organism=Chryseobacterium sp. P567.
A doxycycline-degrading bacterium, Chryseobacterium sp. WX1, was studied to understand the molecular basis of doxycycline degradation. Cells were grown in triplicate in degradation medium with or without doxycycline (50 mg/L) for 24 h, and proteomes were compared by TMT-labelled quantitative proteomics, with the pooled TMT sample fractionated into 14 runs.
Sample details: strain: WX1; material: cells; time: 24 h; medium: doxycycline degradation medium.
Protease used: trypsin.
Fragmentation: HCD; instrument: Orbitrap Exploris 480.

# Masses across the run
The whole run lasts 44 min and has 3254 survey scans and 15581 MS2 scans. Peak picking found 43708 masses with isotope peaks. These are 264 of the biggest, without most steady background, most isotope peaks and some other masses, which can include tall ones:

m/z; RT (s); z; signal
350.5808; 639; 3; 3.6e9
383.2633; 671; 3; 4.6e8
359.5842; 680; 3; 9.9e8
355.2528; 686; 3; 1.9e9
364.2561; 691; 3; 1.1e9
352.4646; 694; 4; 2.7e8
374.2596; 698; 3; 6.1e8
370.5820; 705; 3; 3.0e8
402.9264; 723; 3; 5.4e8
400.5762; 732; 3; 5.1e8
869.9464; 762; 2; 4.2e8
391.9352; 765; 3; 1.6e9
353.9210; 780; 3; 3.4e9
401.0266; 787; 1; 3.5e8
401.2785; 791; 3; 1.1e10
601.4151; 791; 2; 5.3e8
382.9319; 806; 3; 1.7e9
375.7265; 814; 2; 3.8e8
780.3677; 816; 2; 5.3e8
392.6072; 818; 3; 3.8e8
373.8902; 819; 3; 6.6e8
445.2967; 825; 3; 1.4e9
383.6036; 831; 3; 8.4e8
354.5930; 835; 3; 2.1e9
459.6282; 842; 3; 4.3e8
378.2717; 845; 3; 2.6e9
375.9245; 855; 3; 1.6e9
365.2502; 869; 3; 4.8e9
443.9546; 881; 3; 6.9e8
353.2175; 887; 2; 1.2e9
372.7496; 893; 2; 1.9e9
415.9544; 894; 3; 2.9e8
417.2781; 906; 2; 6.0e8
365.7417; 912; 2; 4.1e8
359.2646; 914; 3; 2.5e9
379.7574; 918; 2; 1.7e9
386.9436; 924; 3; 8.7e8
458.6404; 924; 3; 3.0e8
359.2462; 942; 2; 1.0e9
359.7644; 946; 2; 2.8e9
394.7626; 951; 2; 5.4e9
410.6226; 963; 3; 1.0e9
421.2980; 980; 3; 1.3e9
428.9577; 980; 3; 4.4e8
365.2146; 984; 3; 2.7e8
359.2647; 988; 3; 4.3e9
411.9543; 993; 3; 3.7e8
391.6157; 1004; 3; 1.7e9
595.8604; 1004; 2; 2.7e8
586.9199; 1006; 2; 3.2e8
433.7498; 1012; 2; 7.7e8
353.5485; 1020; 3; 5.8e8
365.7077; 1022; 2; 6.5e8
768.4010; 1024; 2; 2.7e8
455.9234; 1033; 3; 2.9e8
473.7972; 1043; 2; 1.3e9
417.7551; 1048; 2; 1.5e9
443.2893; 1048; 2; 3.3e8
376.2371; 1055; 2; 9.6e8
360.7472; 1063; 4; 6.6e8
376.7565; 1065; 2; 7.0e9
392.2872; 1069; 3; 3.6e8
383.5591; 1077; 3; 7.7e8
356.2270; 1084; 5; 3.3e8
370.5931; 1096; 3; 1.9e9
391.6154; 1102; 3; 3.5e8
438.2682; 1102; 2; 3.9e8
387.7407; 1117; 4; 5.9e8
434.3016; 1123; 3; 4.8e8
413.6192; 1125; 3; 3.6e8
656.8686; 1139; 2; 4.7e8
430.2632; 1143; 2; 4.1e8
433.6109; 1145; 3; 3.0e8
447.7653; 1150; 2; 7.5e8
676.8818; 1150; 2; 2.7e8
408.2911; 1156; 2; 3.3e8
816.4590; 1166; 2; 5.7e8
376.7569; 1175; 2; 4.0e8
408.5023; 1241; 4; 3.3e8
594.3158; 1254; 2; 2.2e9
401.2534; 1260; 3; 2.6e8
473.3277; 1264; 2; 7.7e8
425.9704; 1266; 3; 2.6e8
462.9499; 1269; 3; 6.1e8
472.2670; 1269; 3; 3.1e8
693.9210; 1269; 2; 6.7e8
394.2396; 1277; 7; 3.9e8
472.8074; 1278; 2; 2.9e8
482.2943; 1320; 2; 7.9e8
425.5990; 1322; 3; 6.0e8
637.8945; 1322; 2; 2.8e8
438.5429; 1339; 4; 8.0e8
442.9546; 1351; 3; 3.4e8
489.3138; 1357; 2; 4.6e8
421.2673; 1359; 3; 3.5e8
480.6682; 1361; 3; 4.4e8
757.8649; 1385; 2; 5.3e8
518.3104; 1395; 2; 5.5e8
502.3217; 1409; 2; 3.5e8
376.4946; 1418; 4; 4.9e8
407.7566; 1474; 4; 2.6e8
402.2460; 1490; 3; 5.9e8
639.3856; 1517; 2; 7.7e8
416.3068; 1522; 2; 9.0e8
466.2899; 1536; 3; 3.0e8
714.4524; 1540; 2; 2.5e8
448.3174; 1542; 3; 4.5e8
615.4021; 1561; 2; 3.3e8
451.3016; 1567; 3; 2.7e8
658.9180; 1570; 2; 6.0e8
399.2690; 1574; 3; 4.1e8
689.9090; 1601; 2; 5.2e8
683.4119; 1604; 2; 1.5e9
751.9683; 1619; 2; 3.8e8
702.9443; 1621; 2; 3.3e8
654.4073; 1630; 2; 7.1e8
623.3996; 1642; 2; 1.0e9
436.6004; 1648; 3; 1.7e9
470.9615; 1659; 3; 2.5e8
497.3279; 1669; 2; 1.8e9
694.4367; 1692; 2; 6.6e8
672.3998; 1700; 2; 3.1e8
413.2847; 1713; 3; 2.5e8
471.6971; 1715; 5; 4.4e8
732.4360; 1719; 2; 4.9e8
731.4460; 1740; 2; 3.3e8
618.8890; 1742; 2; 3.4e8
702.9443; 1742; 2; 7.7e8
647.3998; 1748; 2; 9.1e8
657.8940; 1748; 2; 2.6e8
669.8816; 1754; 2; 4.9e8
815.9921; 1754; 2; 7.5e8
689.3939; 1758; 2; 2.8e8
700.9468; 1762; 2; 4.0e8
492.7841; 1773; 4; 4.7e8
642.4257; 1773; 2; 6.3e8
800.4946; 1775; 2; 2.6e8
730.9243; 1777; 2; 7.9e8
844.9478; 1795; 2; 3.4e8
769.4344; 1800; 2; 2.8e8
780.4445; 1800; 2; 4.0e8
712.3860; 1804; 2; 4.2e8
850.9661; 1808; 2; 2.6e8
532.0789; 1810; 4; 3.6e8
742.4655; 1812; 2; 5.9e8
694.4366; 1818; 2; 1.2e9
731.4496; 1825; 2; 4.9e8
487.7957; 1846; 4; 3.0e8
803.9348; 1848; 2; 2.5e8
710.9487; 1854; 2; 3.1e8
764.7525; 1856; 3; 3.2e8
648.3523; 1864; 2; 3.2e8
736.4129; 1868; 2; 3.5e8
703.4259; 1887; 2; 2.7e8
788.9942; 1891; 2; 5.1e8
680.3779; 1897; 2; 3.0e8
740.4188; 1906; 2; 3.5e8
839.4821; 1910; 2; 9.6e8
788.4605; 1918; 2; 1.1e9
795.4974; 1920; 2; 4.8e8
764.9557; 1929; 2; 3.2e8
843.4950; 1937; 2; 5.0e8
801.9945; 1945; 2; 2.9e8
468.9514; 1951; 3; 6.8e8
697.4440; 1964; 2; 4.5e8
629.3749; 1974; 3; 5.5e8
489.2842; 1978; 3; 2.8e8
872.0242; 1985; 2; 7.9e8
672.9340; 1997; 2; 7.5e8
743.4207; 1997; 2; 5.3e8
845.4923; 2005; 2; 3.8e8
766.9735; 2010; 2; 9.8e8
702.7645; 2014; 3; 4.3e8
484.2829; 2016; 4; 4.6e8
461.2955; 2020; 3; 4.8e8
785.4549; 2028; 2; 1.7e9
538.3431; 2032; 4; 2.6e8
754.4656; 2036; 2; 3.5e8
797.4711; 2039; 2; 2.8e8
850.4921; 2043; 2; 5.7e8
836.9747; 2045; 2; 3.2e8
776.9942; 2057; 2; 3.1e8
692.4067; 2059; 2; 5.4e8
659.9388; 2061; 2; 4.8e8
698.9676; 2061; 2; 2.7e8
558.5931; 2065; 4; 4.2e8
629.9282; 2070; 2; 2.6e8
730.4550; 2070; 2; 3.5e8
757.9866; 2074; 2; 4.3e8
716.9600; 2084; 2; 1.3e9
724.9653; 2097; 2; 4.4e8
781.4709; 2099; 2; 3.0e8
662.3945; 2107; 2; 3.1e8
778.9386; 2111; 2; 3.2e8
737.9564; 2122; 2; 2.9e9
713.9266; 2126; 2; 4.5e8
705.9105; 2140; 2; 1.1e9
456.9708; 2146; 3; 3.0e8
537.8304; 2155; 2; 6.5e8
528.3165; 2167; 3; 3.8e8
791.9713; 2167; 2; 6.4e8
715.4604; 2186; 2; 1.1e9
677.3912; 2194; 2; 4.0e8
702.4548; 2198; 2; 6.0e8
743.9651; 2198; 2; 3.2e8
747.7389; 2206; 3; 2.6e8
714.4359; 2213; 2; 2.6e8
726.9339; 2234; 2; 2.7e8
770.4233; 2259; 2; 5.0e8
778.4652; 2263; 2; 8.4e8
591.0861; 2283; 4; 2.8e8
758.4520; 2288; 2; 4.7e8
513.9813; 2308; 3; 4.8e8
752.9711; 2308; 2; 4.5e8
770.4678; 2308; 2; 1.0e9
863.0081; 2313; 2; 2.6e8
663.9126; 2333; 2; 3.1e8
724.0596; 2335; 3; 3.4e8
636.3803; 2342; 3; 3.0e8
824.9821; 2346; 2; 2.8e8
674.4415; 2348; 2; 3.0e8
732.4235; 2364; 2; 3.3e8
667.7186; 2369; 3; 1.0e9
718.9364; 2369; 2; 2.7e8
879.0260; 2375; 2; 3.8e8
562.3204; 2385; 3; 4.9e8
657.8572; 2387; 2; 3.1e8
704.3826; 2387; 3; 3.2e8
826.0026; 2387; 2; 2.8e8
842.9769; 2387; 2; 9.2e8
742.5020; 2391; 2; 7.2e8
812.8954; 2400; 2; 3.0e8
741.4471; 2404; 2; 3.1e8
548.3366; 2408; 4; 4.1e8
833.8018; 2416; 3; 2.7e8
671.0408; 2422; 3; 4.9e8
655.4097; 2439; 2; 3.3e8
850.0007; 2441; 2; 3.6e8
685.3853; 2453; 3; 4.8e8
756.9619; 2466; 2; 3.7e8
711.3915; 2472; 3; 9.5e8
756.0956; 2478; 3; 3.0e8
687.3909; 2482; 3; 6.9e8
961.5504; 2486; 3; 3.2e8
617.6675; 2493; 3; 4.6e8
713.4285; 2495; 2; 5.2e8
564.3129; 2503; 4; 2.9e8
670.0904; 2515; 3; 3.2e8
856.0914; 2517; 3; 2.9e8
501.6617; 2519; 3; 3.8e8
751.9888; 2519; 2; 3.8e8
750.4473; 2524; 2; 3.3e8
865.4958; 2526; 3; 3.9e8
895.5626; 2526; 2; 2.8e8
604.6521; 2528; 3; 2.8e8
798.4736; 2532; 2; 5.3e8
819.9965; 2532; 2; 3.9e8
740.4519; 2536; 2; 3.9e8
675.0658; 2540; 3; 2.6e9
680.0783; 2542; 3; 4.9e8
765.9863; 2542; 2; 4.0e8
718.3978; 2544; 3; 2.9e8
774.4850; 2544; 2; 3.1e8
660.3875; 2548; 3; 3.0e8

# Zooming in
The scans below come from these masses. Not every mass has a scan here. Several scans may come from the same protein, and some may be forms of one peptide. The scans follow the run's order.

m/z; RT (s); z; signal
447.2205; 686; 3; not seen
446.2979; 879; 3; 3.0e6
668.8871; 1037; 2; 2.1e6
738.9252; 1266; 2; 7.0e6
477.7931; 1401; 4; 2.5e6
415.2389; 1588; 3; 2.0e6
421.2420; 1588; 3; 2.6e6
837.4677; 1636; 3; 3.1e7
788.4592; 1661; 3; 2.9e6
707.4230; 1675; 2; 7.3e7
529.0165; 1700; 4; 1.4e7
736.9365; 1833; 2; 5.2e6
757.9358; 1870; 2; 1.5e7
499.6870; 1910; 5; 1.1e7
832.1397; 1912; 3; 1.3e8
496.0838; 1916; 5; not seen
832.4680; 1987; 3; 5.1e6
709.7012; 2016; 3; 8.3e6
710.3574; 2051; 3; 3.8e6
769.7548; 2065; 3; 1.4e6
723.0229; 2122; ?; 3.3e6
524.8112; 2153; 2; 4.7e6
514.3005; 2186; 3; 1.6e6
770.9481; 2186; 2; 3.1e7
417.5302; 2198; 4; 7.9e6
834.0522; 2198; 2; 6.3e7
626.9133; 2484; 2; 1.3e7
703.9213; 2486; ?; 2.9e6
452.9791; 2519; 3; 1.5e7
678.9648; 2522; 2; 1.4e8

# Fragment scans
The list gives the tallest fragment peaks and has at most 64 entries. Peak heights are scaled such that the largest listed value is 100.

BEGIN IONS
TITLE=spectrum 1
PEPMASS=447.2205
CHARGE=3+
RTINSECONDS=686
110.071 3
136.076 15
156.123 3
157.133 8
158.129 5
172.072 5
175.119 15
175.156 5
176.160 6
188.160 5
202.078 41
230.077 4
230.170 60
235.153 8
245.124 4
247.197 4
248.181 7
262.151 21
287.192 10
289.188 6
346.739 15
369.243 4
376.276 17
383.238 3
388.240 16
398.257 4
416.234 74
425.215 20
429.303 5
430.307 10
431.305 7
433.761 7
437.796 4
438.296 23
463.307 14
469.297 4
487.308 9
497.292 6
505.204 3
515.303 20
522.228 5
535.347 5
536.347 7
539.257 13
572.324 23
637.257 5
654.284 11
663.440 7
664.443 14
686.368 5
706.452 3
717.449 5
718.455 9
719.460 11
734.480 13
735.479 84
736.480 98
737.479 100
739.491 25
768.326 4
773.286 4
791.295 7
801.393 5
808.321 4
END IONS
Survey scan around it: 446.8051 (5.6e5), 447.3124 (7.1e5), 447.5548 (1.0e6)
Ions assigned: 175.119 y1 +R; 262.151 y2 +S; 425.215 y3 +Y; 539.257 y4 +N; 654.284 y5 +D; 768.326 y6 +N; 287.192 b1 +[+229.1629]-G; 416.234 b2 +E; 515.303 b3 +V; 572.324 b4 +G; 686.368 b5 +N; 801.393 b6 +D; 245.124 y2-NH3; 522.228 y4-NH3; 637.257 y5-NH3; 808.321 y7-NH3; 497.292 b3-H2O; 388.240 a2; 487.308 a3; 136.076 immonium Y; 230.170 intact tag
Call: [+229.1629]-GEVGNDNYSR, probability 99%
Protein: TonB-dependent receptor (EU348_22185, A0A411DTJ3, Chryseobacterium indologenes)

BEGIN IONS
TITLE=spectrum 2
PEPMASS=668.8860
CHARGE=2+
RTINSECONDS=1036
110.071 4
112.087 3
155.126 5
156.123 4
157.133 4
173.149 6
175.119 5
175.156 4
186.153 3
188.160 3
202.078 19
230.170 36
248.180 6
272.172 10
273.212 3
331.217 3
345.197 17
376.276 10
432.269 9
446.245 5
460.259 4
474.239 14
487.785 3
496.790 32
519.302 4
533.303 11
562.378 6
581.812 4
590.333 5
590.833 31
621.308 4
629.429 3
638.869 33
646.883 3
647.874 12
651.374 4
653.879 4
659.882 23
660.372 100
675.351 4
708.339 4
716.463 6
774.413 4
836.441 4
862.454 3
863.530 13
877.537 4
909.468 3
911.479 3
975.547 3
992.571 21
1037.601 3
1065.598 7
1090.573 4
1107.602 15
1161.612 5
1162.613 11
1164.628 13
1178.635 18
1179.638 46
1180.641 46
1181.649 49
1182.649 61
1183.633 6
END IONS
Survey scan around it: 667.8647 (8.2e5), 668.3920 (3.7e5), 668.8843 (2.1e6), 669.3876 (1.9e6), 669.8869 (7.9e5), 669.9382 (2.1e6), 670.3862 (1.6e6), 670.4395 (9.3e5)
Ions assigned: 175.119 y1 +R; 272.172 y2 +P; 629.429 y3 +K[+229.1629]; 716.463 y4 +S; 863.530 y5 +F; 432.269 y5^2+; 992.571 y6 +E; 496.790 y6^2+; 345.197 b1 +[+229.1629]-D; 474.239 b2 +E; 621.308 b3 +F; 708.339 b4 +S; 1065.598 b5 +K[+229.1629]; 533.303 b5^2+; 975.547 y6-NH3; 487.785 y6-H2O^2+; 446.245 a2; 1037.601 a5; 659.882 p-H2O^2+; 660.372 p-NH3^2+; 112.087 immonium R-NH3; 230.170 intact tag
Call: [+229.1629]-DEFSK[+229.1629]PR, probability 99%
Protein: DUF6438 domain-containing protein (EU348_16910, A0A411DQY4, Chryseobacterium indologenes)

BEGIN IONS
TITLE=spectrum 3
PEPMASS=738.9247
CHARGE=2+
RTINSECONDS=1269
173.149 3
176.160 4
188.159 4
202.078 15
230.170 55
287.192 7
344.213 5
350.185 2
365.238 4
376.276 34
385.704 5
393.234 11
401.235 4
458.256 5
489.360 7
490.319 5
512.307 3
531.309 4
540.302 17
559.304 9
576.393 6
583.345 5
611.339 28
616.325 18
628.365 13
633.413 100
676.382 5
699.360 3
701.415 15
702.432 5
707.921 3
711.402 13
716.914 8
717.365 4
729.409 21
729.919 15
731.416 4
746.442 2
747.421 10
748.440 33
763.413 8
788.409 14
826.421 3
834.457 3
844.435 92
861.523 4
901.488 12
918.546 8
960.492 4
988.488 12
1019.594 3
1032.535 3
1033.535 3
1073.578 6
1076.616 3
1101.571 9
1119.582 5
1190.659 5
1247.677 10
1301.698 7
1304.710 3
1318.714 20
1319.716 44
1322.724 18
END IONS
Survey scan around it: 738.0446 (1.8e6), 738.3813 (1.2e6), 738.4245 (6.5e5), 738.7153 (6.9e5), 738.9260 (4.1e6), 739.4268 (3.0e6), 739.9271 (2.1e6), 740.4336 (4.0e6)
Ions assigned: 376.276 y1 +K[+229.1629]; 489.360 y2 +I; 576.393 y3 +S; 633.413 y4 +G; 748.440 y5 +N[+0.9840]; 861.523 y6 +L; 918.546 y7 +G; 1019.594 y8 +T; 1076.616 y9 +G; 1190.659 y11 +GG; 287.192 b1 +[+229.1629]-G; 344.213 b2 +G; 401.235 b3 +G; 458.256 b4 +G; 559.304 b5 +T; 616.325 b6 +G; 729.409 b7 +L; 844.435 b8 +N[+0.9840]; 988.488 b10 +GS; 1101.571 b11 +I; 731.416 y5-NH3; 711.402 b7-H2O; 826.421 b8-H2O; 531.309 a5; 701.415 a7; 960.492 a10; 1073.578 a11; 729.919 p-H2O^2+; 230.170 intact tag
Call: [+229.1629]-GGGGTGLN[+0.9840]GSIK[+229.1629], probability 99%
Protein: TonB-dependent receptor (EU348_22185, A0A411DTJ3, Chryseobacterium indologenes)

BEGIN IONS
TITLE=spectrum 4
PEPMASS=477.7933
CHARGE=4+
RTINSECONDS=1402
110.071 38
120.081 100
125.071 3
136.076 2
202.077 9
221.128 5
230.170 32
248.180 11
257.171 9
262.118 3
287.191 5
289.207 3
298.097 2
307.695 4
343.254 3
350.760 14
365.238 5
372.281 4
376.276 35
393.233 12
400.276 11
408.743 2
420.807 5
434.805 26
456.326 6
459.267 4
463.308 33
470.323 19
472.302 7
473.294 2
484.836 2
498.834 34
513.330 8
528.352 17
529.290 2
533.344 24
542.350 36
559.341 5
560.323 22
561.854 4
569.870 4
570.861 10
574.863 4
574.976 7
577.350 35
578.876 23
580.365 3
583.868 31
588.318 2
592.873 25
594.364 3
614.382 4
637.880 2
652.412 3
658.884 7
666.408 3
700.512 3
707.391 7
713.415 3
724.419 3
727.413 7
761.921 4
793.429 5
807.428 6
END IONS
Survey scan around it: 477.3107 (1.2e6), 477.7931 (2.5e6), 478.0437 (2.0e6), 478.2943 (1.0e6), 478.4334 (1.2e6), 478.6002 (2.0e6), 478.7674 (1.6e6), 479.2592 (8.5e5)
Ions assigned: 376.276 y1 +K[+229.1629]; 463.308 y2 +S; 577.350 y3 +N; 724.419 y4 +F; 343.254 b1 +[+229.1629]-I; 700.512 b2 +K[+229.1629]; 350.760 b2^2+; 434.805 b4^2+ +PA; 470.323 b5^2+ +A; 498.834 b6^2+ +G; 542.350 b7^2+ +S; 592.873 b8^2+ +T; 666.408 b9^2+ +F; 559.341 y3-H2O; 560.323 y3-NH3; 707.391 y4-NH3; 533.344 b7-H2O^2+; 583.868 b8-H2O^2+; 473.294 p-H2O^4+; 262.118 internal FN; 120.081 immonium F; 230.170 intact tag
Call: [+229.1629]-IK[+229.1629]PAAGSTFNSK[+229.1629], probability 99%
Protein: Large ribosomal subunit protein uL15 (rplO, A0A1N7MVT5, Chryseobacterium gambrini)

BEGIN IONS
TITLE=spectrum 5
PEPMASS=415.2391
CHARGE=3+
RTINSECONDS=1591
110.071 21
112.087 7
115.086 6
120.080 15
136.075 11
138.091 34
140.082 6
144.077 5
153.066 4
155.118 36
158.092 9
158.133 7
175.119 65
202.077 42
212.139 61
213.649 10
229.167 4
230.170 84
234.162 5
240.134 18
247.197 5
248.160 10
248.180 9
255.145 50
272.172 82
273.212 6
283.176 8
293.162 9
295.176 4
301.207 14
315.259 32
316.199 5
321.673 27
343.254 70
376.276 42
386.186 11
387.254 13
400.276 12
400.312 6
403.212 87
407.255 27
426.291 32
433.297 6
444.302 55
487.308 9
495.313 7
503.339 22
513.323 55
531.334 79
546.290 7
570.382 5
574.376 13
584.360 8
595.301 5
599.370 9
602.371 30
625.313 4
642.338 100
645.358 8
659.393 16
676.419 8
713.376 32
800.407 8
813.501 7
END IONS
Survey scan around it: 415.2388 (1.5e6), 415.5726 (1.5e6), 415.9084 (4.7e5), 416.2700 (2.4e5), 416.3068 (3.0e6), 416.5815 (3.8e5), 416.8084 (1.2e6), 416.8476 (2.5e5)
Ions assigned: 175.119 y1 +R; 272.172 y2 +P; 403.212 y3 +M; 293.162 y5^2+ +S[-18.0106]I; 642.338 y6 +G; 321.673 y6^2+; 713.376 y7 +A; 800.407 y8 +S; 343.254 b1 +[+229.1629]-I; 444.302 b2 +T; 531.334 b3 +S; 602.371 b4 +A; 659.393 b5 +G; 158.092 y1-NH3; 255.145 y2-NH3; 386.186 y3-NH3; 625.313 y6-NH3; 426.291 b2-H2O; 513.323 b3-H2O; 584.360 b4-H2O; 315.259 a1; 503.339 a3; 574.376 a4; 240.134 internal GS[-18.0106]I; 112.087 immonium R-NH3; 230.170 intact tag
Call: [+229.1629]-ITSAGS[-18.0106]IMPR, probability 90%
Protein: cytochrome-c oxidase (ccoN, A0A411DKC2, Chryseobacterium indologenes)

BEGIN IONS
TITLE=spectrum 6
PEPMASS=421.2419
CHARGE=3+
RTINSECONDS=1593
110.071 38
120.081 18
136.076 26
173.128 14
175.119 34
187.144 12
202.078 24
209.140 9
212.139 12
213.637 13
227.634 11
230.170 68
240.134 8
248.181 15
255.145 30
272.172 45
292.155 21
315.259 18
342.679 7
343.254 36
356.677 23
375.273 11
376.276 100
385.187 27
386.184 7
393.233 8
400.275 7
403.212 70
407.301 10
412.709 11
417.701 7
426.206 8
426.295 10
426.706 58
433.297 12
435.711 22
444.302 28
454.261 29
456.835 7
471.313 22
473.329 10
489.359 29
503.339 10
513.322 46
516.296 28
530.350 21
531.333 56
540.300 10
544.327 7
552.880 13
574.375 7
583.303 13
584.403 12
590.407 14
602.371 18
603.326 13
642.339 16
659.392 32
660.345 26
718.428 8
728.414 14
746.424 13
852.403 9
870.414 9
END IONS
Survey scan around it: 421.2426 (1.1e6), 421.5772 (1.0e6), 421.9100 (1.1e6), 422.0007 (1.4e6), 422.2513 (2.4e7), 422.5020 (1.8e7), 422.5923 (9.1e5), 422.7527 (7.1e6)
Compared with scan 5, this peptide measures about 18.01 Da heavier. Shared peaks include scan 5's b1, b2, b3, b4, b5, y1, y2 and y3. Shifted by that mass: that scan's y6 to 660.345.
Ions assigned: 175.119 y1 +R; 272.172 y2 +P; 403.212 y3 +M; 516.296 y4 +I; 603.326 y5 +S; 660.345 y6 +G; 343.254 b1 +[+229.1629]-I; 444.302 b2 +T; 531.333 b3 +S; 602.371 b4 +A; 659.392 b5 +G; 746.424 b6 +S; 255.145 y2-NH3; 386.184 y3-NH3; 642.339 y6-H2O; 426.295 b2-H2O; 513.322 b3-H2O; 728.414 b6-H2O; 315.259 a1; 503.339 a3; 574.375 a4; 718.428 a6; 230.170 intact tag
Call: [+229.1629]-ITSAGSIMPR, probability 99%
Protein: cytochrome-c oxidase (ccoN, A0A411DKC2, Chryseobacterium indologenes)

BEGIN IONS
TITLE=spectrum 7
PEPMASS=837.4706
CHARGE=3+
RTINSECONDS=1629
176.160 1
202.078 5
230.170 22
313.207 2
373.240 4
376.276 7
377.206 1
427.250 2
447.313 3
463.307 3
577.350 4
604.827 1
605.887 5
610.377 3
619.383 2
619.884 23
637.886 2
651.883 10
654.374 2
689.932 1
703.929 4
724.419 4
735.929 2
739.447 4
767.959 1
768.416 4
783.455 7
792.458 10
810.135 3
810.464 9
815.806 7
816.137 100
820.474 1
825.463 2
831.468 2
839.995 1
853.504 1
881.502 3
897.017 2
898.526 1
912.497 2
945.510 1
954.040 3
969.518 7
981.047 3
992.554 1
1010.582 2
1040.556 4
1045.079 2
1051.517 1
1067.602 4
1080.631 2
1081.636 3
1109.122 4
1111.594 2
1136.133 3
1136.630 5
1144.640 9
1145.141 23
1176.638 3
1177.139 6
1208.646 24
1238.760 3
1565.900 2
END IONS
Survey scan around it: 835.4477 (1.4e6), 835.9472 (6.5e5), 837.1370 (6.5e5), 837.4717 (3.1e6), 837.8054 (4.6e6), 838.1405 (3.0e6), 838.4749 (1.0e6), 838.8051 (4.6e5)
Compared with scan 4, this peptide measures about 602.25 Da heavier. The peaks in common include scan 4's y1, y2, y3 and y4. Moved by the same mass, divided by the ion's charge: scan 4's b1 to 945.510 (b6 here), b2^2+ to 651.883 (b7^2+ here), b4^2+ to 735.929 (b9^2+ here).
Ions assigned: 376.276 y1 +K[+229.1629]; 463.307 y2 +S; 577.350 y3 +N; 724.419 y4 +F; 825.463 y5 +T; 912.497 y6 +S; 969.518 y7 +G; 1040.556 y8 +A; 1111.594 y9 +A; 1208.646 y10 +P; 604.827 y10^2+; 1565.900 y11 +K[+229.1629]; 783.455 y11^2+; 839.995 y12^2+ +I; 897.017 y13^2+ +N; 954.040 y14^2+ +N; 1010.582 y15^2+ +L; 1067.602 y16^2+ +N; 377.206 b1 +[+229.1629]-M[+15.9949]; 945.510 b6; 651.883 b7^2+ +K[+229.1629]; 735.929 b9^2+ +PA; 427.250 b2-CH4SO; 654.374 b4-CH4SO; 768.416 b5-CH4SO; 881.502 b6-CH4SO; 1238.760 b7-CH4SO; 816.137 p-CH4SO^3+; 831.468 p-H2O^3+; 230.170 intact tag
Call: [+229.1629]-M[+15.9949]NLNNIK[+229.1629]PAAGSTFNSK[+229.1629], probability 99%
Protein: Large ribosomal subunit protein uL15 (rplO, A0A1N7MVT5, Chryseobacterium gambrini)

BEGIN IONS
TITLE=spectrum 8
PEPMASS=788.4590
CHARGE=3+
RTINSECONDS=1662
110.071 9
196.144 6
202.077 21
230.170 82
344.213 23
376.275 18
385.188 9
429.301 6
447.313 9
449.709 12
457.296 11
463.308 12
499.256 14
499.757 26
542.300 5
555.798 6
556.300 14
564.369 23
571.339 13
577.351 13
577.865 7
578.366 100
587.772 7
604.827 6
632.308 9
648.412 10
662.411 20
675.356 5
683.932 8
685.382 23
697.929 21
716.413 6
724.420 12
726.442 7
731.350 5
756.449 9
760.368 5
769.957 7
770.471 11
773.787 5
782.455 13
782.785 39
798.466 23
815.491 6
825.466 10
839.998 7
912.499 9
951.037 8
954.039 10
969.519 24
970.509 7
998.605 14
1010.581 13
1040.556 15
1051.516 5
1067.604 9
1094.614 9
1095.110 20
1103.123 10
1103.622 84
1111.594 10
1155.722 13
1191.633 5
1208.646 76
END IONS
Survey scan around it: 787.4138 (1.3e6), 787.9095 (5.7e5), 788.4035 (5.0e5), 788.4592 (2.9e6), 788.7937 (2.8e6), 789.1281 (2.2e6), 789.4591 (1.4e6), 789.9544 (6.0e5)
Relative to scan 4, this peptide measures about 455.21 Da heavier. The peaks in common include that scan's y1, y2, y3 and y4. Moved by the same mass, divided by the ion's charge: that scan's b1 to 798.466 (b5 here), b2 to 1155.722 (b6 here), b2^2+ to 578.366 (b6^2+ here), b4^2+ to 662.411 (b8^2+ here), b5^2+ to 697.929 (b9^2+ here).
Ions assigned: 376.275 y1 +K[+229.1629]; 463.308 y2 +S; 577.351 y3 +N; 724.420 y4 +F; 825.466 y5 +T; 912.499 y6 +S; 969.519 y7 +G; 1040.556 y8 +A; 1111.594 y9 +A; 556.300 y9^2+; 1208.646 y10 +P; 604.827 y10^2+; 839.998 y12^2+ +IK[+229.1629]; 954.039 y14^2+ +NN; 1010.581 y15^2+ +L; 344.213 b1 +[+229.1629]-N; 457.296 b2 +L; 571.339 b3 +N; 685.382 b4 +N; 798.466 b5 +I; 1155.722 b6 +K[+229.1629]; 578.366 b6^2+; 662.411 b8^2+ +PA; 697.929 b9^2+ +A; 726.442 b10^2+ +G; 769.957 b11^2+ +S; 951.037 b14^2+ +TFN; 429.301 a2; 770.471 a5; 782.455 p-H2O^3+; 782.785 p-NH3^3+; 230.170 intact tag
Call: [+229.1629]-NLNNIK[+229.1629]PAAGSTFNSK[+229.1629], probability 99%
Protein: Large ribosomal subunit protein uL15 (rplO, A0A1N7MVT5, Chryseobacterium gambrini)

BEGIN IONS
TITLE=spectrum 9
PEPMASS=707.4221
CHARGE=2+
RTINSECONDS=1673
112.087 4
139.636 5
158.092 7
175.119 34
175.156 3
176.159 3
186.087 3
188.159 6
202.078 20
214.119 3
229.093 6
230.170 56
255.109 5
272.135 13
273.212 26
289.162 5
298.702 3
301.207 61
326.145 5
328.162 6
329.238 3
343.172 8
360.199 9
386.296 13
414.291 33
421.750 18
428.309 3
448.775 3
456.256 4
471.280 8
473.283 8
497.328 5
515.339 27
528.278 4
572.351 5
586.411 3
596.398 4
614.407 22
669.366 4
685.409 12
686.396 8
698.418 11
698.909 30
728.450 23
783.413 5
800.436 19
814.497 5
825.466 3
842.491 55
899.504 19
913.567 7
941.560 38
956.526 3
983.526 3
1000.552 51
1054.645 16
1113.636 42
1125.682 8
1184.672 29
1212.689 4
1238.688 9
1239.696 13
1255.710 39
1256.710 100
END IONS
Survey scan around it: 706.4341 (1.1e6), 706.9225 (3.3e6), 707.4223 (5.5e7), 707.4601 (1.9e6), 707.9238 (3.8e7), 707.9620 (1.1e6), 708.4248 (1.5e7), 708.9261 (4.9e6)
Ions assigned: 175.119 y1 +R; 289.162 y2 +N; 360.199 y3 +A; 473.283 y4 +I; 572.351 y5 +V; 686.396 y6 +N; 800.436 y7 +N; 899.504 y8 +V; 1000.552 y9 +T; 1113.636 y10 +I; 301.207 b1 +[+229.1629]-A; 414.291 b2 +I; 515.339 b3 +T; 614.407 b4 +V; 728.450 b5 +N; 842.491 b6 +N; 941.560 b7 +V; 1054.645 b8 +I; 1125.682 b9 +A; 158.092 y1-NH3; 272.135 y2-NH3; 343.172 y3-NH3; 456.256 y4-NH3; 669.366 y6-NH3; 783.413 y7-NH3; 983.526 y9-NH3; 497.328 b3-H2O; 596.398 b4-H2O; 825.466 b6-NH3; 273.212 a1; 386.296 a2; 586.411 a4; 814.497 a6; 913.567 a7; 698.418 p-H2O^2+; 698.909 p-NH3^2+; 186.087 internal AN; 214.119 internal VN; 229.093 internal NN; 328.162 internal VNN; 112.087 immonium R-NH3; 230.170 intact tag
Call: [+229.1629]-AITVNNVIANR, probability 99%
Protein: Uridine phosphorylase (AOB46_10640, A0A0N0IW62, Chryseobacterium indologenes)

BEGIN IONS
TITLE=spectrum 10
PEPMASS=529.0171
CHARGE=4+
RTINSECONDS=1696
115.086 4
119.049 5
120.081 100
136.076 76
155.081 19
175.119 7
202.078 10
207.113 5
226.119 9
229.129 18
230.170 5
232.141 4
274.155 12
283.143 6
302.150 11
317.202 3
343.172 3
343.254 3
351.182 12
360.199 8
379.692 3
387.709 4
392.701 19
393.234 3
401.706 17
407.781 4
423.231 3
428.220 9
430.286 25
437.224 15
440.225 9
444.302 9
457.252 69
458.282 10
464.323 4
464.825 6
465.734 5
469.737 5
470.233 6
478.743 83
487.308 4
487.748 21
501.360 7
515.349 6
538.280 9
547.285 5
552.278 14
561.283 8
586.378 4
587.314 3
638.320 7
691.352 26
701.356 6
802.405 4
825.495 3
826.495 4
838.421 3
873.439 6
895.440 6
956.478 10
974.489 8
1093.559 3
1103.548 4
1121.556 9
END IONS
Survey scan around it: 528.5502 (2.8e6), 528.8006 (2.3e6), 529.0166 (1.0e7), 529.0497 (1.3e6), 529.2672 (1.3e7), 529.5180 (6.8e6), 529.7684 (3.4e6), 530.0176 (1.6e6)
Ions assigned: 175.119 y1 +R; 232.141 y2 +G; 360.199 y3 +Q; 457.252 y4 +P; 229.129 y4^2+; 691.352 y6 +YA; 838.421 y7 +F; 895.440 y8 +G; 393.234 b1 +[+229.1629]-Y; 587.314 b3 +HG; 701.356 b4 +N; 351.182 b4^2+; 802.405 b5 +T; 401.706 b5^2+; 873.439 b6 +A; 437.224 b6^2+; 974.489 b7 +T; 487.748 b7^2+; 1121.556 b8 +F; 561.283 b8^2+; 638.320 b10^2+ +PG; 343.172 y3-NH3; 440.225 y4-NH3; 392.701 b5-H2O^2+; 428.220 b6-H2O^2+; 956.478 b7-H2O; 478.743 b7-H2O^2+; 1103.548 b8-H2O; 552.278 b8-H2O^2+; 1093.559 a8; 155.081 internal PG; 226.119 internal PQ; 283.143 internal PQG; 302.150 internal FPG; 120.081 immonium F; 136.076 immonium Y; 230.170 intact tag
Call: [+229.1629]-YHGNTATFPGFYAPQGR, probability 99%
Protein: Uridine phosphorylase (AOB46_10640, A0A0N0IW62, Chryseobacterium indologenes)

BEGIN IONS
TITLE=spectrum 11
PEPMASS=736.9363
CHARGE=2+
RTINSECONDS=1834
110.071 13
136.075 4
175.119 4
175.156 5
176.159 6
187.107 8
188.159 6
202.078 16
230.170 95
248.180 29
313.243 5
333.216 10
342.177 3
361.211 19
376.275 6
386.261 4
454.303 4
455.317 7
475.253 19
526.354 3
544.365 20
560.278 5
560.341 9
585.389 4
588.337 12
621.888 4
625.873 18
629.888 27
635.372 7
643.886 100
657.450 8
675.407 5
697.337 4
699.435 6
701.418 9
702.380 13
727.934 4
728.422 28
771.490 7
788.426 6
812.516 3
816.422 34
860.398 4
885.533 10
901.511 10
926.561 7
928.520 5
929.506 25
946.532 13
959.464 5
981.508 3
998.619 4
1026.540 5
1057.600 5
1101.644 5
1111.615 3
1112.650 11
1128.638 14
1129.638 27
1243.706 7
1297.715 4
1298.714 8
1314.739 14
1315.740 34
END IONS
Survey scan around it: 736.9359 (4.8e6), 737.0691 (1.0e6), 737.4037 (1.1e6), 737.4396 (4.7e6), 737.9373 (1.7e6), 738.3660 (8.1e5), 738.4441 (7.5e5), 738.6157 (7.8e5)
Ions assigned: 187.107 y2 +PA; 544.365 y3 +K[+229.1629]; 657.450 y4 +I; 771.490 y5 +N; 885.533 y6 +N; 998.619 y7 +L; 361.211 b1 +[+229.1629]-M; 475.253 b2 +N; 588.337 b3 +L; 702.380 b4 +N; 816.422 b5 +N; 929.506 b6 +I; 643.886 b7^2+ +K[+229.1629]; 526.354 y3-H2O; 635.372 b7-NH3^2+; 333.216 a1; 560.341 a3; 788.426 a5; 901.511 a6; 727.934 p-H2O^2+; 728.422 p-NH3^2+; 342.177 internal NLN; 455.317 internal K[+229.1629]P; 585.389 internal NIK[+229.1629]; 699.435 internal NNIK[+229.1629]; 230.170 intact tag
Call: [+229.1629]-MNLNNIK[+229.1629]PA, probability 99%
Protein: Large ribosomal subunit protein uL15 (rplO, A0A1N7MVT5, Chryseobacterium gambrini)

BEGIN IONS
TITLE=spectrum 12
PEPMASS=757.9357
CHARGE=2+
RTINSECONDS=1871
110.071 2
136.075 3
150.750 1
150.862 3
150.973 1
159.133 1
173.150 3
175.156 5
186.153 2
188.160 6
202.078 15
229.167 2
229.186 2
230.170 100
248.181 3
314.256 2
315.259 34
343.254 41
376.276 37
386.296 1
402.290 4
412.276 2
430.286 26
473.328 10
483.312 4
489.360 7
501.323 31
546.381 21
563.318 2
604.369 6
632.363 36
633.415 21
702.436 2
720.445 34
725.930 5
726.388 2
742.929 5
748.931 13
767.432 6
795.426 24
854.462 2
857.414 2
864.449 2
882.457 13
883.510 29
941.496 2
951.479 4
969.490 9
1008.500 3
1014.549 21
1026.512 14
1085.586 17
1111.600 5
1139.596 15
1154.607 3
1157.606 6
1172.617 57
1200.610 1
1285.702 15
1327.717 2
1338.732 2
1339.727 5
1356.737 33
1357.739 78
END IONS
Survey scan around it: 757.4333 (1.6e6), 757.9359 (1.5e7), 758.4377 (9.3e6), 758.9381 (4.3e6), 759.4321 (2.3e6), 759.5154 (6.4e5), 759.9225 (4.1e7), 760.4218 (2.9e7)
Ions assigned: 376.276 y1 +K[+229.1629]; 489.360 y2 +L; 546.381 y3 +G; 633.415 y4 +S; 720.445 y5 +S; 883.510 y6 +Y; 1014.549 y7 +M; 1085.586 y8 +A; 1172.617 y9 +S; 343.254 b1 +[+229.1629]-L; 430.286 b2 +S; 501.323 b3 +A; 632.363 b4 +M; 795.426 b5 +Y; 882.457 b6 +S; 969.490 b7 +S; 1026.512 b8 +G; 1139.596 b9 +L; 702.436 y5-H2O; 1154.607 y9-H2O; 412.276 b2-H2O; 483.312 b3-H2O; 864.449 b6-H2O; 951.479 b7-H2O; 1008.500 b8-H2O; 315.259 a1; 402.290 a2; 473.328 a3; 604.369 a4; 767.432 a5; 854.462 a6; 941.496 a7; 1111.600 a9; 748.931 p-H2O^2+; 136.075 immonium Y; 230.170 intact tag
Call: [+229.1629]-LSAMYSSGLK[+229.1629], probability 50%; else [+229.1629]-ISAMYSSGLK[+229.1629], probability 50%
Protein: TonB-dependent receptor (EU348_22185, A0A411DTJ3, Chryseobacterium indologenes)

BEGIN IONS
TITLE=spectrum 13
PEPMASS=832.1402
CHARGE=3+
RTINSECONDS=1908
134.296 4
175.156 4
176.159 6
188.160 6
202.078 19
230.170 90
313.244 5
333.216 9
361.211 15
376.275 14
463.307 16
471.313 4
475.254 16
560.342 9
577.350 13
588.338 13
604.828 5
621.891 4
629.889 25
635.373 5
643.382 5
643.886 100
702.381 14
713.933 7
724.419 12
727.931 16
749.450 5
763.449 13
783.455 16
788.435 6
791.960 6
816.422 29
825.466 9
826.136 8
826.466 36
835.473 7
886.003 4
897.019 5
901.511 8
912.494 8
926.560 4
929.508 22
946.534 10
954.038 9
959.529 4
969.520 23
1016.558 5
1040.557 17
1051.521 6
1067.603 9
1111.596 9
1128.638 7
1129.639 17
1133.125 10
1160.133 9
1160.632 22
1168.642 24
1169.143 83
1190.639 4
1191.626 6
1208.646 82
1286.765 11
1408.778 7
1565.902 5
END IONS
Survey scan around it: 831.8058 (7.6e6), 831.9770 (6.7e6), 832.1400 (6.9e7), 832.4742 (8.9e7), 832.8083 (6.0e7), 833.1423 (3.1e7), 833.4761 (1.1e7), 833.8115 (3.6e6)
Compared with scan 7, the neutral mass is about 15.99 Da lighter. The peaks in common include that scan's y9, y10, y10^2+, y11, y11^2+, y13^2+, y14^2+ and y16^2+. Shifted by that mass, divided by the ion's charge: that scan's b1 to 361.211, b6 to 929.508, b7^2+ to 643.886, b9^2+ to 727.931.
Ions assigned: 376.275 y1 +K[+229.1629]; 463.307 y2 +S; 577.350 y3 +N; 724.419 y4 +F; 825.466 y5 +T; 912.494 y6 +S; 969.520 y7 +G; 1040.557 y8 +A; 1111.596 y9 +A; 1208.646 y10 +P; 604.828 y10^2+; 1565.902 y11 +K[+229.1629]; 783.455 y11^2+; 897.019 y13^2+ +NI; 954.038 y14^2+ +N; 1067.603 y16^2+ +NL; 361.211 b1 +[+229.1629]-M; 475.254 b2 +N; 588.338 b3 +L; 702.381 b4 +N; 816.422 b5 +N; 929.508 b6 +I; 1286.765 b7 +K[+229.1629]; 643.886 b7^2+; 727.931 b9^2+ +PA; 763.449 b10^2+ +A; 791.960 b11^2+ +G; 835.473 b12^2+ +S; 886.003 b13^2+ +T; 959.529 b14^2+ +F; 1016.558 b15^2+ +N; 1190.639 y10-H2O; 1191.626 y10-NH3; 635.373 b7-NH3^2+; 333.216 a1; 560.342 a3; 901.511 a6; 826.136 p-H2O^3+; 826.466 p-NH3^3+; 230.170 intact tag
Call: [+229.1629]-MNLNNIK[+229.1629]PAAGSTFNSK[+229.1629], probability 99%
Protein: Large ribosomal subunit protein uL15 (rplO, A0A1N7MVT5, Chryseobacterium gambrini)

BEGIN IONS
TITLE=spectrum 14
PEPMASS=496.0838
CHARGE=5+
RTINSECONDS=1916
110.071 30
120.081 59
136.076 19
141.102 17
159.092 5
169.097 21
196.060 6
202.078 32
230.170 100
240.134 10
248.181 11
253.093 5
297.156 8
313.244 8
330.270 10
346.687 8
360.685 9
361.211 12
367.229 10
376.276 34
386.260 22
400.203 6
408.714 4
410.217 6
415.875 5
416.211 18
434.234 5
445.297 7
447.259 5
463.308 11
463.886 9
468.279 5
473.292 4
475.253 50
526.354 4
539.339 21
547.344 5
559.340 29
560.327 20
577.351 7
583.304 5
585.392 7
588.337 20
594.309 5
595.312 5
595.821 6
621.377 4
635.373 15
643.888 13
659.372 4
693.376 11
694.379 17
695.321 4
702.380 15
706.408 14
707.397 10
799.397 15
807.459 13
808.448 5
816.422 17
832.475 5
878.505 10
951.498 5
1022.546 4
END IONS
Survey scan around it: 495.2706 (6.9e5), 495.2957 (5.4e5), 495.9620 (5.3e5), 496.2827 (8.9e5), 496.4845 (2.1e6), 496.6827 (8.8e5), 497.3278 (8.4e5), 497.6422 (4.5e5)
Ions assigned: nothing assigned
Call: no peptide assigned

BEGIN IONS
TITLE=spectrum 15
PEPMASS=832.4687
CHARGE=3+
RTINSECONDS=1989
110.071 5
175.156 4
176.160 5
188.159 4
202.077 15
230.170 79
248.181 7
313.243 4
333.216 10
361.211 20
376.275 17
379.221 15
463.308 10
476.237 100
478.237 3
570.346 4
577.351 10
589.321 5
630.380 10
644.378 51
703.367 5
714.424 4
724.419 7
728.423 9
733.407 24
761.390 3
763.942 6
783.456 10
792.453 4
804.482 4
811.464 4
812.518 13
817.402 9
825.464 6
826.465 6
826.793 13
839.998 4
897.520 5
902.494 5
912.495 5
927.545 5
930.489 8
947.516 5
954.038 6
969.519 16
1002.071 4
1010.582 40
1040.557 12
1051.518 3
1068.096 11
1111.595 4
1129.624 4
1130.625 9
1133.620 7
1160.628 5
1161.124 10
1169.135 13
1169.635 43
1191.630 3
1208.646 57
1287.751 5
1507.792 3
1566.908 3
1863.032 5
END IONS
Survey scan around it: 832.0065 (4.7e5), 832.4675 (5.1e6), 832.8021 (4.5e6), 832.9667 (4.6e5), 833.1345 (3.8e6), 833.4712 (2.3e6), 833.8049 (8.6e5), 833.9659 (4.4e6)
Relative to scan 13, this peptide measures about 0.99 Da heavier. Shared peaks include scan 13's y5, y6, y7, y8, y9, y10, y11^2+ and y14^2+. Moved by the same mass: that scan's b2 to 476.237, b3 to 589.321, b4 to 703.367, b5 to 817.402, b6 to 930.489.
Ions assigned: 376.275 y1 +K[+229.1629]; 463.308 y2 +S; 577.351 y3 +N; 724.419 y4 +F; 825.464 y5 +T; 912.495 y6 +S; 969.519 y7 +G; 1040.557 y8 +A; 1111.595 y9 +A; 1208.646 y10 +P; 783.456 y11^2+ +K[+229.1629]; 839.998 y12^2+ +I; 954.038 y14^2+ +NN; 1010.582 y15^2+ +L; 1068.096 y16^2+ +N[+0.9840]; 361.211 b1 +[+229.1629]-M; 476.237 b2 +N[+0.9840]; 589.321 b3 +L; 703.367 b4 +N; 817.402 b5 +N; 930.489 b6 +I; 1287.751 b7 +K[+229.1629]; 644.378 b7^2+; 728.423 b9^2+ +PA; 763.942 b10^2+ +A; 792.453 b11^2+ +G; 1191.630 y10-NH3; 1002.071 y15-NH3^2+; 333.216 a1; 902.494 a6; 826.465 p-H2O^3+; 826.793 p-NH3^3+; 230.170 intact tag
Call: [+229.1629]-MN[+0.9840]LNNIK[+229.1629]PAAGSTFNSK[+229.1629], probability 99%
Protein: Large ribosomal subunit protein uL15 (rplO, A0A1N7MVT5, Chryseobacterium gambrini)

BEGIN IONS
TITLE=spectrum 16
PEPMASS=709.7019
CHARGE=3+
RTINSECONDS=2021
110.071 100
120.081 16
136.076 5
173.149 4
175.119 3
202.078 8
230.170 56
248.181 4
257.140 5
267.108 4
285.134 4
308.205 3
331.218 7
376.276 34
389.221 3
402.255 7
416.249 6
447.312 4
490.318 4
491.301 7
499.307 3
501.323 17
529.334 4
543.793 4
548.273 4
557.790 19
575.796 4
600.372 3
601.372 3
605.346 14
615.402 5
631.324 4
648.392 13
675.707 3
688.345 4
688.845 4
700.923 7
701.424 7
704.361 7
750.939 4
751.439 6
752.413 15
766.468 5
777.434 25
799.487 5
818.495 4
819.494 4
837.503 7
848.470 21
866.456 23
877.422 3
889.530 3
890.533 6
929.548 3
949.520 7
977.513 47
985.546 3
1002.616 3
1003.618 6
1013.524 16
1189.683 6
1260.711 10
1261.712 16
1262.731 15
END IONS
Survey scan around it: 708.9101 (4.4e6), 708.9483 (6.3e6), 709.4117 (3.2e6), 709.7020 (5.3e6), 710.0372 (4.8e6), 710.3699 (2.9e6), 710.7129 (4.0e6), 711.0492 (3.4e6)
Ions assigned: 376.276 y1 +K[+229.1629]; 491.301 y2 +D; 605.346 y3 +N; 752.413 y4 +F; 866.456 y5 +N; 1013.524 y6 +F; 575.796 y7^2+ +H; 331.218 b1 +[+229.1629]-T; 402.255 b2 +A; 501.323 b3 +V; 648.392 b4 +F; 777.434 b5 +E; 848.470 b6 +A; 977.513 b7 +E; 557.790 b8^2+ +H; 631.324 b9^2+ +F; 688.345 b10^2+ +N; 949.520 a7; 257.140 internal HF-CO; 267.108 internal EH; 285.134 internal HF; 110.071 immonium H; 120.081 immonium F; 230.170 intact tag; 688.845 b10^2+ M+1
Call: [+229.1629]-TAVFEAEHFNFNDK[+229.1629], probability 99%
Protein: DUF6438 domain-containing protein (EU348_16910, A0A411DQY4, Chryseobacterium indologenes)

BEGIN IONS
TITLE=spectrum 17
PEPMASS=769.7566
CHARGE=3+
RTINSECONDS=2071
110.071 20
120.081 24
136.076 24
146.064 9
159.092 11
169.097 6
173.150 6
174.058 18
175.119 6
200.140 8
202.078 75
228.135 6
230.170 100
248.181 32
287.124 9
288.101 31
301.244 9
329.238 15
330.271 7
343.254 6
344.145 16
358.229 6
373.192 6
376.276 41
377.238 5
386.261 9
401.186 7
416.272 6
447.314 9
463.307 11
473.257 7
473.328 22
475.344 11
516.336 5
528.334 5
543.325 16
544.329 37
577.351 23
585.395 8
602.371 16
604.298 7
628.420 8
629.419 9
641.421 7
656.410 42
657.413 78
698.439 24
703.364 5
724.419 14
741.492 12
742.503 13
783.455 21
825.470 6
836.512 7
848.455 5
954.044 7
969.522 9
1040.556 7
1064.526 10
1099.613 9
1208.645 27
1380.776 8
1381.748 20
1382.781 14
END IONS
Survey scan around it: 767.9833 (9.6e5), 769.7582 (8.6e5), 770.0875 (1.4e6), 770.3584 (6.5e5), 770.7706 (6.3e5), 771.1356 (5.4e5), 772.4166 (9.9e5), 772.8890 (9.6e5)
Against scan 13, the neutral mass is about 187.15 Da lighter. Recurring here: scan 13's y3, y4, y5, y7, y8, y10, y11^2+ and y14^2+. Shifted by that mass: that scan's b1 to 174.058, b2 to 288.101, b3 to 401.186, b7 to 1099.613.
Ions assigned: 376.276 y1 +K[+229.1629]; 463.307 y2 +S; 577.351 y3 +N; 724.419 y4 +F; 825.470 y5 +T; 969.522 y7 +GS; 1040.556 y8 +A; 1208.645 y10 +PA; 783.455 y11^2+ +K[+229.1629]; 954.044 y14^2+ +NNI; 174.058 b1 +[+42.0106]-M; 288.101 b2 +N; 401.186 b3 +L; 1099.613 b7; 146.064 a1; 373.192 a3; 585.395 internal NIK[+229.1629]; 120.081 immonium F; 230.170 intact tag
Call: [+42.0106]-MNLNNIK[+229.1629]PAAGSTFNSK[+229.1629], probability 99%
Protein: Large ribosomal subunit protein uL15 (rplO, A0A1N7MVT5, Chryseobacterium gambrini)

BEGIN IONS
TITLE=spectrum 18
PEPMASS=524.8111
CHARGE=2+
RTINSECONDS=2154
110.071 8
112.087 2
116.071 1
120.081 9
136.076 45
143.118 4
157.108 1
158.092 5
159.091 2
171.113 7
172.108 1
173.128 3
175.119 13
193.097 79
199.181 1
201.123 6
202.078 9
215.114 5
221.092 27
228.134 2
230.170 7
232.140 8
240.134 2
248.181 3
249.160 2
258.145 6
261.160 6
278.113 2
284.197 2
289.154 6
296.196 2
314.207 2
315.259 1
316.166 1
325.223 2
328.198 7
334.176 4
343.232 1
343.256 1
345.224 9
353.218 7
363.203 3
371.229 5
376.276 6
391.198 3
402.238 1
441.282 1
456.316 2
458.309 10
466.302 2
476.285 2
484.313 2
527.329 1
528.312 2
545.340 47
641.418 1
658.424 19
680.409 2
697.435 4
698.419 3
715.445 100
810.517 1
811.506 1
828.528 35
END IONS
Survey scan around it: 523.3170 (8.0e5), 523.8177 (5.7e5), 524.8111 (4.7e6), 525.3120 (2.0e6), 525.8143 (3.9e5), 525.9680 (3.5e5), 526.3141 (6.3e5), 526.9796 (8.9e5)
Ions assigned: 175.119 y1 +R; 232.140 y2 +G; 345.224 y3 +L; 458.309 y4 +L; 545.340 y5 +S; 658.424 y6 +L; 715.445 y7 +G; 828.528 y8 +L; 221.092 b2 +GY; 334.176 b3 +L; 391.198 b4 +G; 157.108 y1-H2O; 158.092 y1-NH3; 215.114 y2-NH3; 328.198 y3-NH3; 441.282 y4-NH3; 527.329 y5-H2O; 528.312 y5-NH3; 697.435 y7-H2O; 698.419 y7-NH3; 810.517 y8-H2O; 811.506 y8-NH3; 316.166 b3-H2O; 193.097 a2; 363.203 a4; 143.118 internal LG-CO; 171.113 internal LG; 173.128 internal LS-CO; 201.123 internal LS; 240.134 internal GLS-H2O; 258.145 internal GLS; 284.197 internal LGL; 296.196 internal LSL-H2O; 314.207 internal LSL; 371.229 internal LGLS; 112.087 immonium R-NH3; 136.076 immonium Y
Call: GYLGLSLLGR, probability 99%
Protein: DUF2147 domain-containing protein (EG352_10810, A0A1Z3W486, Chryseobacterium indologenes)

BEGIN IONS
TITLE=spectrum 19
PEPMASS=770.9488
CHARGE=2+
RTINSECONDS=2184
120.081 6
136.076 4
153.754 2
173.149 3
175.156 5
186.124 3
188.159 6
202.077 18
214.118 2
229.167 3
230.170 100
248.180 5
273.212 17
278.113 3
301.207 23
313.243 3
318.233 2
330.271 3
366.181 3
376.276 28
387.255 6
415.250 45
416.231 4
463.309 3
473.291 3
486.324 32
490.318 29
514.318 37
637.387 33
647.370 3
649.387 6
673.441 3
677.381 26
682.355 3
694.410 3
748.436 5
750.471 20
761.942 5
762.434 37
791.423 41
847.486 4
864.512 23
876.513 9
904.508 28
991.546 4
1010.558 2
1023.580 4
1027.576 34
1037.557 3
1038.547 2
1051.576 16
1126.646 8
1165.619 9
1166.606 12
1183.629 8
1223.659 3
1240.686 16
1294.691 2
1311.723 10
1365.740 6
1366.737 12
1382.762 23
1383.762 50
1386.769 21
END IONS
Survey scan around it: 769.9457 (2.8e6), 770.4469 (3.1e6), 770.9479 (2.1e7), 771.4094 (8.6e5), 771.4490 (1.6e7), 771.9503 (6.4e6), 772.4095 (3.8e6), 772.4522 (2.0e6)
Ions assigned: 376.276 y1 +K[+229.1629]; 490.318 y2 +N; 637.387 y3 +F; 750.471 y4 +L; 864.512 y5 +N; 1027.576 y6 +Y; 1126.646 y7 +V; 1240.686 y8 +N; 301.207 b1 +[+229.1629]-A; 415.250 b2 +N; 514.318 b3 +V; 677.381 b4 +Y; 791.423 b5 +N; 904.508 b6 +L; 1051.576 b7 +F; 1165.619 b8 +N; 473.291 y2-NH3; 847.486 y5-NH3; 1010.558 y6-NH3; 1223.659 y8-NH3; 273.212 a1; 387.255 a2; 486.324 a3; 649.387 a4; 876.513 a6; 1023.580 a7; 761.942 p-H2O^2+; 762.434 p-NH3^2+; 186.124 internal NV-CO; 214.118 internal NV; 278.113 internal YN; 120.081 immonium F; 136.076 immonium Y; 230.170 intact tag
Call: [+229.1629]-ANVYNLFNK[+229.1629], probability 99%
Protein: TonB-dependent receptor (EU348_22185, A0A411DTJ3, Chryseobacterium indologenes)

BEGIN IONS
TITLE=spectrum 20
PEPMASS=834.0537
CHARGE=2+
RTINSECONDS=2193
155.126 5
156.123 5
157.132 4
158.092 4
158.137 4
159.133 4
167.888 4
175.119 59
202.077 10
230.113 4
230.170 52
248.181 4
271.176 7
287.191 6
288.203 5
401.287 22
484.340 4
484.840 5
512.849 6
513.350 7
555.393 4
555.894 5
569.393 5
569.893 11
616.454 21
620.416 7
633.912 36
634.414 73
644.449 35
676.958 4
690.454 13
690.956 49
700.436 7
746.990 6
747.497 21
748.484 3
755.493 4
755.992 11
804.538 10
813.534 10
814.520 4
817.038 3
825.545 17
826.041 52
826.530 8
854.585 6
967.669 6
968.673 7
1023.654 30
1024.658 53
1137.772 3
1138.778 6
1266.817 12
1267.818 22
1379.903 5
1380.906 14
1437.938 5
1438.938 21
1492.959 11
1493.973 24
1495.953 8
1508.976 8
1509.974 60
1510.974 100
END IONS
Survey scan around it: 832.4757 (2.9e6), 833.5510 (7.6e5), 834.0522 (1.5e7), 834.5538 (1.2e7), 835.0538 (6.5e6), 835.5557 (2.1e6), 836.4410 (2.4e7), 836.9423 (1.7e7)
Ions assigned: 175.119 y1 +R; 288.203 y2 +I; 401.287 y3 +I; 700.436 y6 +GLE; 1023.654 y9 +PIL; 1380.906 y10 +K[+229.1629]; 690.956 y10^2+; 287.191 b1 +[+229.1629]-G; 644.449 b2 +K[+229.1629]; 854.585 b4 +PI; 967.669 b5 +L; 484.340 b5^2+; 512.849 b6^2+ +G; 1137.772 b7 +L; 569.393 b7^2+; 1266.817 b8 +E; 633.912 b8^2+; 1379.903 b9 +I; 690.454 b9^2+; 746.990 b10^2+ +I; 158.092 y1-NH3; 271.176 y2-NH3; 616.454 a2; 825.545 p-NH3^2+; 230.170 intact tag; 484.840 b5^2+ M+1; 513.350 b6^2+ M+1; 968.673 b5 M+1
Call: [+229.1629]-GK[+229.1629]PILGLEIIR, probability 99%
Protein: DUF2147 domain-containing protein (EG352_10810, A0A1Z3W486, Chryseobacterium indologenes)

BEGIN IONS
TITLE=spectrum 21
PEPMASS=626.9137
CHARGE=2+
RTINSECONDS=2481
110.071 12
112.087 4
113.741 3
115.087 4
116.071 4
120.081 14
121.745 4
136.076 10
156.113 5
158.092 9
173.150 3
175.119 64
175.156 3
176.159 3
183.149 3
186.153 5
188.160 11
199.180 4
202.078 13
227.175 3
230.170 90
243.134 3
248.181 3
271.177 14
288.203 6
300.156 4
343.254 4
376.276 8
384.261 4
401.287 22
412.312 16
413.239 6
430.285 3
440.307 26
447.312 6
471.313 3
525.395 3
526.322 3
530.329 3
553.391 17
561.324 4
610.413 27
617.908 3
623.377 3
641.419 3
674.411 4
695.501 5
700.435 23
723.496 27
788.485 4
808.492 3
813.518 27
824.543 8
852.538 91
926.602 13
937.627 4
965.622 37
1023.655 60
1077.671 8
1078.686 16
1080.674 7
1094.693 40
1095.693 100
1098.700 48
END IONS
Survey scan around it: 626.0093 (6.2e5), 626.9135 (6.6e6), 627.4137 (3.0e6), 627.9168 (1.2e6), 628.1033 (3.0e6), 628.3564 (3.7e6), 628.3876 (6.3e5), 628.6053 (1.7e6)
Compared with scan 20, the neutral mass is about 414.28 Da lighter. The peaks in common include scan 20's y1, y2, y3 and y6. Shifted by that mass: that scan's b4 to 440.307 (b2 here), b5 to 553.391 (b3 here), b7 to 723.496 (b5 here), b8 to 852.538 (b6 here), b9 to 965.622 (b7 here).
Ions assigned: 175.119 y1 +R; 288.203 y2 +I; 401.287 y3 +I; 530.329 y4 +E; 700.435 y6 +GL; 813.518 y7 +L; 926.602 y8 +I; 440.307 b2 +[+229.1629]-PI; 553.391 b3 +L; 610.413 b4 +G; 723.496 b5 +L; 852.538 b6 +E; 965.622 b7 +I; 158.092 y1-NH3; 271.177 y2-NH3; 384.261 y3-NH3; 412.312 a2; 525.395 a3; 695.501 a5; 824.543 a6; 937.627 a7; 617.908 p-H2O^2+; 199.180 internal IL-CO; 227.175 internal IL; 243.134 internal LE; 300.156 internal GLE; 413.239 internal LGLE; 112.087 immonium R-NH3; 230.170 intact tag
Call: [+229.1629]-PILGLEIIR, probability 99%
Protein: DUF2147 domain-containing protein (EG352_10810, A0A1Z3W486, Chryseobacterium indologenes)

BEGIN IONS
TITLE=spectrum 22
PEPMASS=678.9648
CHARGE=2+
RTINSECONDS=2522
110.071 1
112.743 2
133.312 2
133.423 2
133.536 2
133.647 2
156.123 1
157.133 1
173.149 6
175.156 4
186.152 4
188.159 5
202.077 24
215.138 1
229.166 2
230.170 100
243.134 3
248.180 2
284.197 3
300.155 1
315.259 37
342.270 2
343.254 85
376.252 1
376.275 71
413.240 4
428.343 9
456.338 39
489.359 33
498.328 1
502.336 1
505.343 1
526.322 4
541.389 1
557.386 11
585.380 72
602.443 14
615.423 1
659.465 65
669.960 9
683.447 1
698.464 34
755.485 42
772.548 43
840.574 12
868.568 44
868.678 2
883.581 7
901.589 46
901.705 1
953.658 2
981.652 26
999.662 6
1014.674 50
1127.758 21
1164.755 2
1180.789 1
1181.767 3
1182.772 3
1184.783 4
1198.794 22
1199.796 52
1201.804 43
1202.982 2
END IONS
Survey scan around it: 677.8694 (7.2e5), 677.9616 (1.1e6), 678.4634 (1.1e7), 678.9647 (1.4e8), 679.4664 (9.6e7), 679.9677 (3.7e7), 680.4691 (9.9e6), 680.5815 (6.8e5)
Ions assigned: 376.275 y1 +K[+229.1629]; 489.359 y2 +I; 602.443 y3 +L; 659.465 y4 +G; 772.548 y5 +L; 901.589 y6 +E; 1014.674 y7 +I; 343.254 b1 +[+229.1629]-L; 456.338 b2 +I; 585.380 b3 +E; 698.464 b4 +L; 755.485 b5 +G; 868.568 b6 +L; 981.652 b7 +I; 883.581 y6-H2O; 315.259 a1; 428.343 a2; 557.386 a3; 840.574 a6; 953.658 a7; 669.960 p-H2O^2+; 215.138 internal IE-CO; 243.134 internal IE; 284.197 internal LGL; 300.155 internal ELG; 413.240 internal IELG; 230.170 intact tag
Call: [+229.1629]-LIELGLIK[+229.1629], probability 99%
Protein: Isopenicillin N synthase family oxygenase (EU348_13825, A0A411DPB5, Chryseobacterium indologenes)

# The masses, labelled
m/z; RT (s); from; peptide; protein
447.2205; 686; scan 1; [+229.1629]-GEVGNDNYSR; TonB-dependent receptor (A0A411DTJ3)
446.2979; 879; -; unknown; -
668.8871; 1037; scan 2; [+229.1629]-DEFSK[+229.1629]PR; DUF6438 domain-containing protein (A0A411DQY4)
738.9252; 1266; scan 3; [+229.1629]-GGGGTGLN[+0.9840]GSIK[+229.1629]; TonB-dependent receptor (A0A411DTJ3)
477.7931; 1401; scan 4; [+229.1629]-IK[+229.1629]PAAGSTFNSK[+229.1629]; rplO
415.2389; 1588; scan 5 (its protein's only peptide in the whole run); [+229.1629]-ITSAGS[-18.0106]IMPR; ccoN (rests on one peptide)
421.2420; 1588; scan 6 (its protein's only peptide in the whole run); [+229.1629]-ITSAGSIMPR; ccoN (rests on one peptide)
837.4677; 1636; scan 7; [+229.1629]-M[+15.9949]NLNNIK[+229.1629]PAAGSTFNSK[+229.1629]; rplO
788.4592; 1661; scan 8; [+229.1629]-NLNNIK[+229.1629]PAAGSTFNSK[+229.1629]; rplO
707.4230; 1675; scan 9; [+229.1629]-AITVNNVIANR; Uridine phosphorylase (A0A0N0IW62)
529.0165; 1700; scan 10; [+229.1629]-YHGNTATFPGFYAPQGR; Uridine phosphorylase (A0A0N0IW62)
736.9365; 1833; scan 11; [+229.1629]-MNLNNIK[+229.1629]PA; rplO
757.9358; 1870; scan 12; [+229.1629]-LSAMYSSGLK[+229.1629] (I or L uncertain); TonB-dependent receptor (A0A411DTJ3)
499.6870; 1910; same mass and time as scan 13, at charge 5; [+229.1629]-MNLNNIK[+229.1629]PAAGSTFNSK[+229.1629]; rplO
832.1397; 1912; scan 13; [+229.1629]-MNLNNIK[+229.1629]PAAGSTFNSK[+229.1629]; rplO
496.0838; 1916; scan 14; unknown; -
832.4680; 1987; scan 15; [+229.1629]-MN[+0.9840]LNNIK[+229.1629]PAAGSTFNSK[+229.1629]; rplO
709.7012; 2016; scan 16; [+229.1629]-TAVFEAEHFNFNDK[+229.1629]; DUF6438 domain-containing protein (A0A411DQY4)
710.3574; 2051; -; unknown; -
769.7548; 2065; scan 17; [+42.0106]-MNLNNIK[+229.1629]PAAGSTFNSK[+229.1629]; rplO
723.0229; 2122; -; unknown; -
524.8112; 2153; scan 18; GYLGLSLLGR; DUF2147 domain-containing protein (A0A1Z3W486)
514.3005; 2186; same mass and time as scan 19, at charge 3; [+229.1629]-ANVYNLFNK[+229.1629]; TonB-dependent receptor (A0A411DTJ3)
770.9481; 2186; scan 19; [+229.1629]-ANVYNLFNK[+229.1629]; TonB-dependent receptor (A0A411DTJ3)
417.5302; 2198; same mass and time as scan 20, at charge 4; [+229.1629]-GK[+229.1629]PILGLEIIR; DUF2147 domain-containing protein (A0A1Z3W486)
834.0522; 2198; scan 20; [+229.1629]-GK[+229.1629]PILGLEIIR; DUF2147 domain-containing protein (A0A1Z3W486)
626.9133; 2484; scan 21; [+229.1629]-PILGLEIIR; DUF2147 domain-containing protein (A0A1Z3W486)
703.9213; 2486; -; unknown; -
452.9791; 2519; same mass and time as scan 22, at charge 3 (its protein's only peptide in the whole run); [+229.1629]-LIELGLIK[+229.1629]; Isopenicillin N synthase family oxygenase (A0A411DPB5) (rests on one peptide)
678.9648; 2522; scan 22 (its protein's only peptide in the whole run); [+229.1629]-LIELGLIK[+229.1629]; Isopenicillin N synthase family oxygenase (A0A411DPB5) (rests on one peptide)

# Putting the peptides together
- Scans 1, 3, 12 and 19: 4 peptides of TonB-dependent receptor (EU348_22185, A0A411DTJ3, Chryseobacterium indologenes). These scans cover residues 179-198, 325-336 and 803-811 of its 869 residues.
- Scans 2 and 16: 2 peptides of DUF6438 domain-containing protein (EU348_16910, A0A411DQY4, Chryseobacterium indologenes). These scans cover residues 52-65 and 69-75 of its 163 residues.
- Scans 4, 7, 8, 11, 13, 15 and 17: 4 peptides of Large ribosomal subunit protein uL15 (rplO, A0A1N7MVT5, Chryseobacterium gambrini). These scans cover residues 1-17 of its 149 residues.
- Scans 9 and 10: 2 peptides of Uridine phosphorylase (AOB46_10640, A0A0N0IW62, Chryseobacterium indologenes). These scans cover residues 191-207 and 248-258 of its 284 residues.
- Scans 18, 20 and 21: 3 peptides of DUF2147 domain-containing protein (EG352_10810, A0A1Z3W486, Chryseobacterium indologenes). These scans cover residues 74-84 and 122-131 of its 139 residues.